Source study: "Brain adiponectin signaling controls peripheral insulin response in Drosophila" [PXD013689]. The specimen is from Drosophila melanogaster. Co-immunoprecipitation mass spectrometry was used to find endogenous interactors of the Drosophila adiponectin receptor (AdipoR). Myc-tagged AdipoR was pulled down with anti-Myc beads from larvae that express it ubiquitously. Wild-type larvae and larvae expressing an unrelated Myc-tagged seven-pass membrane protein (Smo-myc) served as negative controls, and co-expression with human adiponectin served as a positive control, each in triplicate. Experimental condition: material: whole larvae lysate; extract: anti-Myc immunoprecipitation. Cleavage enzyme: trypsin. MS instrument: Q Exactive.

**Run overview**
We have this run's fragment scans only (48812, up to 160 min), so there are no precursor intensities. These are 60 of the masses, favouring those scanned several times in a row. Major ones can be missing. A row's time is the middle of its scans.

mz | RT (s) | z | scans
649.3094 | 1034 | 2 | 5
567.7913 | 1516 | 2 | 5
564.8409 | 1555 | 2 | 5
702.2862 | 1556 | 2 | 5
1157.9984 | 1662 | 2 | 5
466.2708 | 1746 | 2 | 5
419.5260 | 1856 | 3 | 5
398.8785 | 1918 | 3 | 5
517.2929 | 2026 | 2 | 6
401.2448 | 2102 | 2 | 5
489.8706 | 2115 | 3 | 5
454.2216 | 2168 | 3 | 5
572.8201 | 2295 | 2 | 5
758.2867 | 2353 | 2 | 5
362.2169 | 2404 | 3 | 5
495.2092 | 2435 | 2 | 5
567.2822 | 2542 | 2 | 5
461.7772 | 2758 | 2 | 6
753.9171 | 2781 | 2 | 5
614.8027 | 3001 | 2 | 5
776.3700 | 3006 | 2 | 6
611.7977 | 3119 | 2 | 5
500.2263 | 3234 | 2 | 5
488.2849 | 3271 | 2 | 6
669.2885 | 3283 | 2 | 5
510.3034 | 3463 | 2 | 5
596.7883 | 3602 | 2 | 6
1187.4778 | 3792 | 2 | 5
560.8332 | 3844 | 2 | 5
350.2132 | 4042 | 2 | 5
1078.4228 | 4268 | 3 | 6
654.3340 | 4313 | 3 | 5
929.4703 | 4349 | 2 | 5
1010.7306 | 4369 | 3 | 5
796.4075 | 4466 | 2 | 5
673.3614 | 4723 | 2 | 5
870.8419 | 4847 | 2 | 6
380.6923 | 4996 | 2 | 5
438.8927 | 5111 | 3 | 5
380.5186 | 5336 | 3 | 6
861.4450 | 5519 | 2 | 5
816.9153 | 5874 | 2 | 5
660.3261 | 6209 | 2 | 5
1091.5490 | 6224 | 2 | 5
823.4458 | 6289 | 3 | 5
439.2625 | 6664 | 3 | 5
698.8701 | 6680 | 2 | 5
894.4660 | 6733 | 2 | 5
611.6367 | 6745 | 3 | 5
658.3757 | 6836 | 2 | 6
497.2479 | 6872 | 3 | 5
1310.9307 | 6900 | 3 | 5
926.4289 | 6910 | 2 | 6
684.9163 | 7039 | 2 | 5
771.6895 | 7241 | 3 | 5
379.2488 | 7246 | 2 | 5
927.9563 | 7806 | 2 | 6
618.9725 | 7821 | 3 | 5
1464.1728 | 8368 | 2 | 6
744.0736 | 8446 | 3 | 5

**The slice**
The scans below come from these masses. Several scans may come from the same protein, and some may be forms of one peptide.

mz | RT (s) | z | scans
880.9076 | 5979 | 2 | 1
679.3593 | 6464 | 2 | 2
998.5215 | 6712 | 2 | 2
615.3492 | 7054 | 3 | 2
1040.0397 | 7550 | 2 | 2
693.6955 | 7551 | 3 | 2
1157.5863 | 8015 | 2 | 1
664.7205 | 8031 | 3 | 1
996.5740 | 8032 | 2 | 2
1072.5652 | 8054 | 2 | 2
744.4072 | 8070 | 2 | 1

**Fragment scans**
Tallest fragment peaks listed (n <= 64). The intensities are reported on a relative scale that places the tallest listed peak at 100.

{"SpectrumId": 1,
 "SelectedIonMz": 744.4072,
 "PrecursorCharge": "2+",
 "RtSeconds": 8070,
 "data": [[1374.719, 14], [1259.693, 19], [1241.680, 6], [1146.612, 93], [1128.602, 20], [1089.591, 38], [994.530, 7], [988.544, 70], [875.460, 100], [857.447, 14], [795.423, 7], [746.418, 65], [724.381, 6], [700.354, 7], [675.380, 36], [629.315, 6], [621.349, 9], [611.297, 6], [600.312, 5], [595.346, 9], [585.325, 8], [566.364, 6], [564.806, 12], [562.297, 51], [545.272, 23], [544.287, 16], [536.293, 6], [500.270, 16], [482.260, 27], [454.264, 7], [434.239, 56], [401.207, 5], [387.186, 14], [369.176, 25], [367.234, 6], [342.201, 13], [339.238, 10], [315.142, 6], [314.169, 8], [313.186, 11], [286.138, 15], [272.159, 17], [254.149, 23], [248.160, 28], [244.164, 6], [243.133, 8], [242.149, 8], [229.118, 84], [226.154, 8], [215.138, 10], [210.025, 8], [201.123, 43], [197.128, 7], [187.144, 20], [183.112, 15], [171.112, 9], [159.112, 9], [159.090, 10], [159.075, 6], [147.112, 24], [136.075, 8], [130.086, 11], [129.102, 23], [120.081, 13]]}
Annotated peaks: y1-H2O (129.102), y1-NH3 (130.086), y1 (147.112), int. GT (159.075), immonium W (159.090), int. LG (171.112), int. TL-CO (187.144), int. TL-H2O (197.128), a2 (201.123), int. TL (215.138), b2 (229.118), int. IQ (242.149), int. LE (243.133), y2 (248.160), int. LGT-H2O (254.149), int. LGT (272.159), int. DLG (286.138), int. AIQ (313.186), int. LEA (314.169), int. QW (315.142), b3 (342.201), int. DLGT (387.186), y3 (434.239), b5-H2O (482.260), b5 (500.270), y9-H2O++ (536.293), y4-H2O (544.287), y4-NH3 (545.272), y4 (562.297), y10-H2O++ (564.806), b6-H2O (595.346), y11-H2O++ (621.349), y5 (675.380), b7-H2O (724.381), y6 (746.418), b8-H2O (795.423), y7-H2O (857.447), y7 (875.460), y8 (988.544), y9 (1089.591), y10-H2O (1128.602), y10 (1146.612), y11-H2O (1241.680), y11 (1259.693), y12 (1374.719)
Assignment: LDLGTLEAIQWTK, probability 99%
Protein: Alcohol dehydrogenase (Adh, P00334)

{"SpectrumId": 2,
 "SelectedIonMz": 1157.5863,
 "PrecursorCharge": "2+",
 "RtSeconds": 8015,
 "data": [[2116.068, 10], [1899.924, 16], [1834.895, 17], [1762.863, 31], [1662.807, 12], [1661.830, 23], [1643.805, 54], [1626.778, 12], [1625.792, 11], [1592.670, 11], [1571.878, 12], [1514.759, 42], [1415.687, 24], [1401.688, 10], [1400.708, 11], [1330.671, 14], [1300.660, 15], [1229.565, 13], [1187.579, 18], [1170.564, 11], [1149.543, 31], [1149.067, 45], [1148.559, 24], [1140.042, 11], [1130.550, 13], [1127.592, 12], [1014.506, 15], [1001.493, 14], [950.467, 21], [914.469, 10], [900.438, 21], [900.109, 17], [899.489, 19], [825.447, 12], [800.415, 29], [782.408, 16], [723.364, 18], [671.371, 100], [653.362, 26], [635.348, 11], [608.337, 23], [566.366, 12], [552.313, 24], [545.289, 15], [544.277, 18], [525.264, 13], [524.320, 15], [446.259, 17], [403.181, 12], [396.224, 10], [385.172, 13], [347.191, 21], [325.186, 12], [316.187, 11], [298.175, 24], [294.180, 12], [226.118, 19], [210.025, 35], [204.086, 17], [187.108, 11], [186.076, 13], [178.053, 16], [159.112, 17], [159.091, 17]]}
Annotated peaks: immonium W (159.091), int. PQ (226.118), b3-H2O (298.175), b3 (316.187), int. PQV (325.186), y3 (347.191), int. PQVA (396.224), y4 (446.259), a5 (524.320), int. PQVAE (525.264), b5 (552.313), b6-H2O (635.348), b6 (653.362), y6 (671.371), b7-H2O (782.408), b7 (800.415), y8 (899.489), b8 (914.469), y16++ (950.467), b9 (1001.493), y9 (1014.506), y10 (1127.592), precursor-NH3++ (1149.067), b10-NH3 (1170.564), b10 (1187.579), b11 (1300.660), y12 (1400.708), b12 (1415.687), b13 (1514.759), b14-H2O (1625.792), b14-NH3 (1626.778), b14 (1643.805), y14 (1661.830), y15 (1762.863), y16 (1899.924)
Assignment: TTLVHTFNSWLDVEPQVAEK, probability 99%
Protein: a variant or close relative of Alcohol dehydrogenase (Adh, P00334)

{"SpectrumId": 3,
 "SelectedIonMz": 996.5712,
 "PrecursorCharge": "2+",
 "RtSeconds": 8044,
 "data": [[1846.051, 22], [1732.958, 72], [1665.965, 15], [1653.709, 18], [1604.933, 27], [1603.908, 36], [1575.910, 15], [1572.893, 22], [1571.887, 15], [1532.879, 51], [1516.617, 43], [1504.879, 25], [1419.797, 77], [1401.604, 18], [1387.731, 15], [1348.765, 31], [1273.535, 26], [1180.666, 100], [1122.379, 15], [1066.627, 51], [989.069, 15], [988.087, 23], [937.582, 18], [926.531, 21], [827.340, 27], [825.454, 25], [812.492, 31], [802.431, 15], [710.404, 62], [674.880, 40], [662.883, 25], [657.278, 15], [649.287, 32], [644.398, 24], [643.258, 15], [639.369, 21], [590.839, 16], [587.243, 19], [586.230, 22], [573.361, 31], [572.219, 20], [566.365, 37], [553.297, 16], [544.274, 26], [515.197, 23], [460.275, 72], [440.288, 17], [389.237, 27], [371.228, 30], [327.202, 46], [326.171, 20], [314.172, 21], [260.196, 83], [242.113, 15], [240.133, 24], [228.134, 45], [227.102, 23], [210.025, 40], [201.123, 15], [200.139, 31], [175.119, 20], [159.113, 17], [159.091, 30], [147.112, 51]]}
Annotated peaks: y1 (147.112), a2 (200.139), b2 (228.134), int. PAA (240.133), y2 (260.196), int. IAE (314.172), b3 (327.202), y3-H2O (371.228), y3 (389.237), b4 (440.288), y4 (460.275), int. PAAIAE (553.297), y5 (573.361), b10++ (590.839), b11++ (639.369), y6 (644.398), y12++ (662.883), b12++ (674.880), b13++ (710.404), y8 (812.492), y9 (926.531), b8 (937.582), b9 (1066.627), b10 (1180.666), b12 (1348.765), b13 (1419.797), a14 (1504.879), b14 (1532.879), b15 (1603.908), y15 (1665.965), b16 (1732.958), b17 (1846.051)
Assignment: NLVILDRIENPAAIAELK, probability 90%
Protein: Alcohol dehydrogenase (Adh, P00334)

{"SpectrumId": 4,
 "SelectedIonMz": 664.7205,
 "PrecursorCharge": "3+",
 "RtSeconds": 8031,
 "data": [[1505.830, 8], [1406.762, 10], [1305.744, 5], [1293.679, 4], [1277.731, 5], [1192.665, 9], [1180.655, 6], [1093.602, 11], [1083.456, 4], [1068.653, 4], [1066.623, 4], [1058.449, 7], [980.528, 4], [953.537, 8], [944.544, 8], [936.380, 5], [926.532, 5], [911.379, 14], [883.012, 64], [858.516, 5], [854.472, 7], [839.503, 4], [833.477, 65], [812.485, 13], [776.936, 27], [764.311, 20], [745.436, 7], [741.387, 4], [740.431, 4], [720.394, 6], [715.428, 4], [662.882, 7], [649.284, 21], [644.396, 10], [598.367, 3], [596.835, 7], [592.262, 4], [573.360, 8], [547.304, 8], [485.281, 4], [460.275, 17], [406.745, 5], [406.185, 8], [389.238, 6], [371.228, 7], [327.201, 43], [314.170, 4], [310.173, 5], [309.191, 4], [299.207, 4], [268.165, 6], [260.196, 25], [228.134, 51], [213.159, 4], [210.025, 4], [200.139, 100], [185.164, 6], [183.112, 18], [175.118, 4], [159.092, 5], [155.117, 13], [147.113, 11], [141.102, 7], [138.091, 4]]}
The same neutral mass as scan 3, in a different charge state and at about the same time. Shared peaks include scan 3's y2, y3, y4, y5, y6, y8, y9 and y12++.
Annotated peaks: y1 (147.113), int. LV-CO (185.164), a2 (200.139), int. LV (213.159), b2 (228.134), y2 (260.196), a3 (299.207), b3-H2O (309.191), b3-NH3 (310.173), int. IAE (314.170), b3 (327.201), y3-H2O (371.228), y3 (389.238), y8++ (406.745), y4 (460.275), y5 (573.360), y6 (644.396), y12++ (662.882), y7 (715.428), y13++ (720.394), y14++ (776.936), y8 (812.485), y15++ (833.477), y16++ (883.012), y9 (926.532), b9 (1066.623), b10 (1180.655)
Assignment: NLVILDRIENPAAIAELK, probability 99%
Protein: Alcohol dehydrogenase (Adh, P00334)

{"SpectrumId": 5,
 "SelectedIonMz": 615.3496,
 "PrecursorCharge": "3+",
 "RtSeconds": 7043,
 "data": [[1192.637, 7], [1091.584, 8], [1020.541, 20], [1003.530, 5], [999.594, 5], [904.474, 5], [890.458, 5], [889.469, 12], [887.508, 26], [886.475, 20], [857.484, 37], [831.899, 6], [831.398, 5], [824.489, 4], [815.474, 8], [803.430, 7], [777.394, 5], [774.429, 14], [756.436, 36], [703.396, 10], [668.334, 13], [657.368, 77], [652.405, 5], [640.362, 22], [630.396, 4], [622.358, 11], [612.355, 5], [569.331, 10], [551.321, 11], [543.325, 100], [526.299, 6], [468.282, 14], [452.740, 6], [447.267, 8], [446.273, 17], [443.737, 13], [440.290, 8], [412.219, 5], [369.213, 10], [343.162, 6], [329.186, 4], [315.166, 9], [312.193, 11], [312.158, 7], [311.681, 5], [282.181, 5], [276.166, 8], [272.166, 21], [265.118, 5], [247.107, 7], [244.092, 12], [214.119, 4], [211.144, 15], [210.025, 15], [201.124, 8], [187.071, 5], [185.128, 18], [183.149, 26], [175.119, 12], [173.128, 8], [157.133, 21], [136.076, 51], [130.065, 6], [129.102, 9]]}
Annotated peaks: immonium Y (136.076), a2 (157.133), int. VT-CO (173.128), y1 (175.119), int. PI-CO (183.149), b2 (185.128), int. VT (201.124), int. PI (211.144), int. VN (214.119), int. YT-H2O (247.107), int. YT (265.118), y5++ (272.166), y2 (276.166), b3 (282.181), int. PIT (312.193), int. TVN (315.166), y6++ (329.186), int. PITG (369.213), int. TVNP (412.219), y4 (446.273), int. PITGV (468.282), y5-NH3 (526.299), y5 (543.325), int. PITGVT (569.331), b7 (652.405), y6 (657.368), y7 (756.436), b9 (824.489), y8 (857.484), y9 (1020.541), y10 (1091.584), y11 (1192.637)
Assignment: LAPITGVTAYTVNPGITR, probability 99%
Protein: Alcohol dehydrogenase (Adh, P00334)

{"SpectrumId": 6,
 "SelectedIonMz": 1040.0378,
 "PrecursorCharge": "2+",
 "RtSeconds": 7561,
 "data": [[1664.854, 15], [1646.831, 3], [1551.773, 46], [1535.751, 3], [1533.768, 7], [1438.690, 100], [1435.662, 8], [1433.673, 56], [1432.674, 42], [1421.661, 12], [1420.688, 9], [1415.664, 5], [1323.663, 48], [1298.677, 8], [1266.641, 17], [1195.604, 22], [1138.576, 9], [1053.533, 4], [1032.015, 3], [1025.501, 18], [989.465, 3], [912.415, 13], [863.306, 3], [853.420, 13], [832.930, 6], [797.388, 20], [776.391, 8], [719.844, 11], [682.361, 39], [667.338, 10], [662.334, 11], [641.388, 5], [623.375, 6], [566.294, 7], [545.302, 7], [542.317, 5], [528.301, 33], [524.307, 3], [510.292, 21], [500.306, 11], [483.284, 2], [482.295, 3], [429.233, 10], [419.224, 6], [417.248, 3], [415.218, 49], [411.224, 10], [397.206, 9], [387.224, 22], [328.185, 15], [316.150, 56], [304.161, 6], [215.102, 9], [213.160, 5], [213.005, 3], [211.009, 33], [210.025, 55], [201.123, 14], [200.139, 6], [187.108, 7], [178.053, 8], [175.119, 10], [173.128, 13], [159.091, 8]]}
Annotated peaks: a2 (173.128), y1 (175.119), int. VD-CO (187.108), b2 (201.123), int. VL (213.160), int. VD (215.102), y2 (304.161), b3 (316.150), int. DVL (328.185), a4 (387.224), b4-H2O (397.206), b4 (415.218), y3 (417.248), a5 (500.306), b5-H2O (510.292), b5 (528.301), y4 (545.302), b6-H2O (623.375), b6 (641.388), y12++ (662.334), y5 (682.361), y13++ (719.844), y14++ (776.391), y6 (797.388), y15++ (832.930), y7 (912.415), y8 (1025.501), y9 (1138.576), y10 (1195.604), y11 (1266.641), y12 (1323.663), y13-H2O (1420.688), y13-NH3 (1421.661), y13 (1438.690), y14-H2O (1533.768), y14 (1551.773), y15 (1664.854)
Assignment: TVDVLIN(deam)GAGILDDHQIER, probability 99%
Protein: Alcohol dehydrogenase (Adh, P00334)

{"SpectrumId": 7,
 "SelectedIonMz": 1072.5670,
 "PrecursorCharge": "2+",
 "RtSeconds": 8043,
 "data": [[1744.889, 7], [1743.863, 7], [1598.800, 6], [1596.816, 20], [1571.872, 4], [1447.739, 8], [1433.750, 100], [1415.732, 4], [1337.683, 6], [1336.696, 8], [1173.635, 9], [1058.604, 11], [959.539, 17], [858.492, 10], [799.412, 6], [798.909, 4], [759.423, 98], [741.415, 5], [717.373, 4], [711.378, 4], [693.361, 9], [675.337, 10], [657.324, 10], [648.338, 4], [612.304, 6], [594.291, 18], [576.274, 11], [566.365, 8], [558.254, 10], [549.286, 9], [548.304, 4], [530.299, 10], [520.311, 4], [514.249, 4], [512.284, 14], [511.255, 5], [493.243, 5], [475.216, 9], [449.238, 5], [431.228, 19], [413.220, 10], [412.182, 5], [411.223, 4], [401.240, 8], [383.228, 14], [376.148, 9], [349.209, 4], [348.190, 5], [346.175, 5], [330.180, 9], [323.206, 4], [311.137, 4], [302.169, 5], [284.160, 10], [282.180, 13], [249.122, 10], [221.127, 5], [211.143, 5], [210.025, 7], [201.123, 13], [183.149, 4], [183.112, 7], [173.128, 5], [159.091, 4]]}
Annotated peaks: a2 (173.128), b2-H2O (183.112), int. PI-CO (183.149), b2 (201.123), int. PI (211.143), int. TF-CO (221.127), int. TF (249.122), b3-H2O (282.180), int. TVT-H2O (284.160), int. TVT (302.169), int. FY (311.137), int. VTF-H2O (330.180), int. VTF (348.190), y3 (349.209), int. PYD (376.148), b4-H2O (383.228), b4 (401.240), int. PIAE (411.223), int. TFY (412.182), int. TVTF (449.238), int. PYDV (475.216), int. VTFY (511.255), a5 (520.311), b5-H2O (530.299), b5 (548.304), y5 (549.286), int. PYDVTV (675.337), b6-H2O (693.361), b6 (711.378), y13++ (717.373), y7-H2O (741.415), y7 (759.423), y14++ (798.909), y14++ isotope (799.412), y8 (858.492), y9 (959.539), y10 (1058.604), y11 (1173.635), y12 (1336.696), y13-H2O (1415.732), y13 (1433.750), y14 (1596.816), y15 (1743.863)
Assignment: VTVTFYPYDVTVPIAETTK, probability 99%
Protein: Alcohol dehydrogenase (Adh, P00334)

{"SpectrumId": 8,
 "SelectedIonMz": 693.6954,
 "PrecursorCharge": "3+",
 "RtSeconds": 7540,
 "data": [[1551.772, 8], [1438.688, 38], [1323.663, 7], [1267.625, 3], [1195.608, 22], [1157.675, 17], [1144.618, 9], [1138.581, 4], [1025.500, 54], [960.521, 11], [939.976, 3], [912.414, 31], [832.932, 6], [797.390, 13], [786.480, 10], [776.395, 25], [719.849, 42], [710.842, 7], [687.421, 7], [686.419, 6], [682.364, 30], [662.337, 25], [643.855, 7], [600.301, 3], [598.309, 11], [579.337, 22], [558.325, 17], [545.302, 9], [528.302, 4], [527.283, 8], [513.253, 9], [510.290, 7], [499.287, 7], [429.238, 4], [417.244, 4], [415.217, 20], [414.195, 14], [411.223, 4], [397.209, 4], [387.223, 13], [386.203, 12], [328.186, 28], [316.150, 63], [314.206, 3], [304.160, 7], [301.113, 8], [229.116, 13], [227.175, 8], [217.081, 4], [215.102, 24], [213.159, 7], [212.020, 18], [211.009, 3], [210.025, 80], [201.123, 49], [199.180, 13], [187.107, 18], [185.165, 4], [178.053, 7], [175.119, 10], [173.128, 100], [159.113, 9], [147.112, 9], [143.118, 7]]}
Same neutral mass as scan 6, in a different charge state and at about the same time. Shared peaks include that scan's y10, y12, y12++, y13, y13++, y14, y14++ and y15++.
Annotated peaks: a2 (173.128), y1 (175.119), int. VL-CO (185.165), int. VD-CO (187.107), int. LI-CO (199.180), b2 (201.123), int. VL (213.159), int. VD (215.102), int. LI (227.175), int. IN(deam) (229.116), int. N(deam)GAG (301.113), y2 (304.160), b3 (316.150), int. DVL (328.186), a4 (387.223), b4-H2O (397.209), b4 (415.217), y3 (417.244), b5-H2O (510.290), y8++ (513.253), b5 (528.302), y4 (545.302), y10++ (598.309), y12++ (662.337), y5 (682.364), y13-H2O++ (710.842), y13++ (719.849), y14++ (776.395), y6 (797.390), y15++ (832.932), y7 (912.414), y17++ (939.976), y8 (1025.500), y9 (1138.581), y10 (1195.608), y12 (1323.663), y13 (1438.688), y14 (1551.772)
Assignment: TVDVLIN(deam)GAGILDDHQIER, probability 99%
Protein: Alcohol dehydrogenase (Adh, P00334)

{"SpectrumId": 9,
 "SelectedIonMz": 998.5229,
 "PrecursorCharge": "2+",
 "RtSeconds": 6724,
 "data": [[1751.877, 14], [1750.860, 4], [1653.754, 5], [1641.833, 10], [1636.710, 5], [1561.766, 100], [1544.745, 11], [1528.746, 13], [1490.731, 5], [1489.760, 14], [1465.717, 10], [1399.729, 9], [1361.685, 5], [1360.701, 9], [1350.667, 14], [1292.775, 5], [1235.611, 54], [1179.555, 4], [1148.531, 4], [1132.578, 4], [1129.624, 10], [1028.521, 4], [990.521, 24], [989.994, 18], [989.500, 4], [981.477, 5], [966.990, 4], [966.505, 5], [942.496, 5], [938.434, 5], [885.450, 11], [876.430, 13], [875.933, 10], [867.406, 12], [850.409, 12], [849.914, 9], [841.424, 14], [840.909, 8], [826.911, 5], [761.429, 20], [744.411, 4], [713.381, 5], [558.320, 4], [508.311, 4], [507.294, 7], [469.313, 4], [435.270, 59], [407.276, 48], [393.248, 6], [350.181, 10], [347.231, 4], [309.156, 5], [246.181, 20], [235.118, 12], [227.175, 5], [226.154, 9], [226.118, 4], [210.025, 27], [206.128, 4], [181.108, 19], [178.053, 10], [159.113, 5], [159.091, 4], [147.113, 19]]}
Annotated peaks: y1 (147.113), int. QP (226.118), b2 (227.175), int. HP (235.118), y2 (246.181), y3 (393.248), a4 (407.276), b4 (435.270), y4 (507.294), b7-NH3 (744.411), b7 (761.429), y15-H2O++ (840.909), y15++ (849.914), y15++ isotope (850.409), y7 (867.406), b16++ (875.933), y16-H2O++ (876.430), y8 (938.434), precursor-H2O++ (989.500), precursor-NH3++ (989.994), b11 (1129.624), y11 (1235.611), b13 (1360.701), b14 (1489.760), y14-NH3 (1544.745), y14 (1561.766), b16 (1750.860)
Assignment: LLAHPTQPSLAC(cam)AENFVK, probability 99%
Protein: Alcohol dehydrogenase (Adh, P00334)

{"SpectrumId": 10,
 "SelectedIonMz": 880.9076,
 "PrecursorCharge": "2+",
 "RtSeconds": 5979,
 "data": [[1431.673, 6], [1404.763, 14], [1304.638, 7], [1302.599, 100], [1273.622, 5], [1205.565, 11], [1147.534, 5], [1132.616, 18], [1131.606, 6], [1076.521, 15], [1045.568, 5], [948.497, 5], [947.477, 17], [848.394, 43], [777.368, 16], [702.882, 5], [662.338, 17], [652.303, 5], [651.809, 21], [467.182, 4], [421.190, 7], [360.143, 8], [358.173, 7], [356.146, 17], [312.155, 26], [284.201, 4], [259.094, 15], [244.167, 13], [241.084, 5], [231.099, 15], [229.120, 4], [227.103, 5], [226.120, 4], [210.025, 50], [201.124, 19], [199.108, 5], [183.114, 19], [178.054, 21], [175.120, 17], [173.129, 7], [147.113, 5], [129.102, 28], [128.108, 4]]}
Annotated peaks: a2 (173.129), y1 (175.120), b2-H2O (183.114), int. EP-CO (199.108), b2 (201.124), int. EP (227.103), int. EV (229.120), int. TE (231.099), int. EE-H2O (241.084), int. EE (259.094), b3-H2O (312.155), int. EEP (356.146), int. TEE (360.143), y3 (421.190), y11++ (651.809), y5 (662.338), y6 (777.368), y7 (848.394), y8 (947.477), y9 (1076.521), y10 (1205.565), y11 (1302.599), y12 (1431.673)
Assignment: VTEEPEEVADLQMDR, probability 99%
Protein: LD47540p (l(2)k09848, Q7K4B2)

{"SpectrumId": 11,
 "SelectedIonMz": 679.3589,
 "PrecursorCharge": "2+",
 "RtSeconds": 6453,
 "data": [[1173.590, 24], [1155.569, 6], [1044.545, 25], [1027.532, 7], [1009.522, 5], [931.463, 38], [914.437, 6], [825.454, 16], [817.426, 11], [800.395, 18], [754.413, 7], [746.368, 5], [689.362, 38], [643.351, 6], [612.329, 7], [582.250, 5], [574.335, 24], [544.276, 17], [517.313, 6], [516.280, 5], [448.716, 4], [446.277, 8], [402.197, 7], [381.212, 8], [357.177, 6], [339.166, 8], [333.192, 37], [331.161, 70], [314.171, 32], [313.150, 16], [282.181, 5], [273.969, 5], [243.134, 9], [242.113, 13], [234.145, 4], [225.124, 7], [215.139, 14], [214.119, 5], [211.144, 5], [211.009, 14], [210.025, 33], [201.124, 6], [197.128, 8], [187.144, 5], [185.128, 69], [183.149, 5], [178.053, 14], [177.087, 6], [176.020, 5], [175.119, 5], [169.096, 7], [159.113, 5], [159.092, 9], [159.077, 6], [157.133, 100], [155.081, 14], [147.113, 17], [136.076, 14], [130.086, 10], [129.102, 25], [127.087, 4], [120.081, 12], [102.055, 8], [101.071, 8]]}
Annotated peaks: immonium Q (101.071), immonium E (102.055), y1-H2O (129.102), y1-NH3 (130.086), y1 (147.113), a2 (157.133), immonium W (159.092), b2 (185.128), int. IE-CO (215.139), int. IE-H2O (225.124), int. IE (243.134), b3 (314.171), y2 (333.192), int. ELN-H2O (339.166), int. ELN (357.177), y3 (446.277), y4 (517.313), y5 (574.335), y6 (689.362), y7-NH3 (800.395), y7 (817.426), y8-NH3 (914.437), y8 (931.463), y9 (1044.545), y10-H2O (1155.569), y10 (1173.590)
Assignment: AIELNQN(deam)GAIWK, probability 99%
Protein: Alcohol dehydrogenase (Adh, P00334)

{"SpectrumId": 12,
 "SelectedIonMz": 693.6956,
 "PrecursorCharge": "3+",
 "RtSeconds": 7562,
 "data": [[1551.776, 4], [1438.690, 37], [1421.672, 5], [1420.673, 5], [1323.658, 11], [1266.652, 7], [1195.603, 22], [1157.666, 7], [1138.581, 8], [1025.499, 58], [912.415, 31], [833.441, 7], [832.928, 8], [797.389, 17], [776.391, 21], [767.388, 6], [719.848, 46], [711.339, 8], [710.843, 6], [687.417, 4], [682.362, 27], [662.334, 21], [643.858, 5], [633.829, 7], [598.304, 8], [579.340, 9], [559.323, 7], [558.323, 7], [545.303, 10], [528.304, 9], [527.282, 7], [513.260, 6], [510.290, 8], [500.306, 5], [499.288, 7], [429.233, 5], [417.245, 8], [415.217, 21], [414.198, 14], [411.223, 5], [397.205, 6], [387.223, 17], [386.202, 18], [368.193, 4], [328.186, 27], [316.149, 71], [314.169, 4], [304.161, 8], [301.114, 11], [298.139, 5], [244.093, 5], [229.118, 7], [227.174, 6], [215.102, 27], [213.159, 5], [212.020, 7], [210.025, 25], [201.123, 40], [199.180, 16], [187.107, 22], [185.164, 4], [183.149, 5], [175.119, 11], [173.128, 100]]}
The same precursor as scan 8 and at about the same time. Shared peaks include that scan's y10++, y12, y12++, y13, y13++, y14, y14++ and y15++.
Annotated peaks: a2 (173.128), y1 (175.119), int. VL-CO (185.164), int. VD-CO (187.107), int. LI-CO (199.180), b2 (201.123), int. VL (213.159), int. VD (215.102), int. LI (227.174), int. IN(deam) (229.118), int. N(deam)GA (244.093), b3-H2O (298.139), int. N(deam)GAG (301.114), y2 (304.161), int. VDV (314.169), b3 (316.149), int. DVL (328.186), a4 (387.223), b4-H2O (397.205), b4 (415.217), y3 (417.245), a5 (500.306), b5-H2O (510.290), b5 (528.304), y4 (545.303), y10++ (598.304), y11++ (633.829), y12++ (662.334), y5 (682.362), y13-H2O++ (710.843), y13-NH3++ (711.339), y13++ (719.848), y14-H2O++ (767.388), y14++ (776.391), y6 (797.389), y15++ (832.928), y7 (912.415), y8 (1025.499), y9 (1138.581), y10 (1195.603), y11 (1266.652), y12 (1323.658), y13-H2O (1420.673), y13-NH3 (1421.672), y13 (1438.690), y14 (1551.776)
Assignment: TVDVLIN(deam)GAGILDDHQIER, probability 99%
Protein: Alcohol dehydrogenase (Adh, P00334)

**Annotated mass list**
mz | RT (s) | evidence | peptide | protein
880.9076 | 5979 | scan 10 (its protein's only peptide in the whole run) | VTEEPEEVADLQMDR | LD47540p (Q7K4B2) (rests on one peptide)
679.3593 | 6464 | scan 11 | AIELNQN(deam)GAIWK | Adh
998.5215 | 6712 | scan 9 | LLAHPTQPSLAC(cam)AENFVK | Adh
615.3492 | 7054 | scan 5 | LAPITGVTAYTVNPGITR | Adh
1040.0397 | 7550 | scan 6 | TVDVLIN(deam)GAGILDDHQIER | Adh
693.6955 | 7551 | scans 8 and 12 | TVDVLIN(deam)GAGILDDHQIER | Adh
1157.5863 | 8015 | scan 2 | TTLVHTFNSWLDVEPQVAEK | a variant or close relative of Adh
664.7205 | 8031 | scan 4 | NLVILDRIENPAAIAELK | Adh
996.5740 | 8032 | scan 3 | NLVILDRIENPAAIAELK | Adh
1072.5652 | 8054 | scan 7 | VTVTFYPYDVTVPIAETTK | Adh
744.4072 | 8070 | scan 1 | LDLGTLEAIQWTK | Adh

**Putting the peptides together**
- Scans 1, 2, 3, 4, 5, 6, 7, 8, 9, 11 and 12: 8 peptides of Alcohol dehydrogenase (Adh, P00334) or of its close relatives.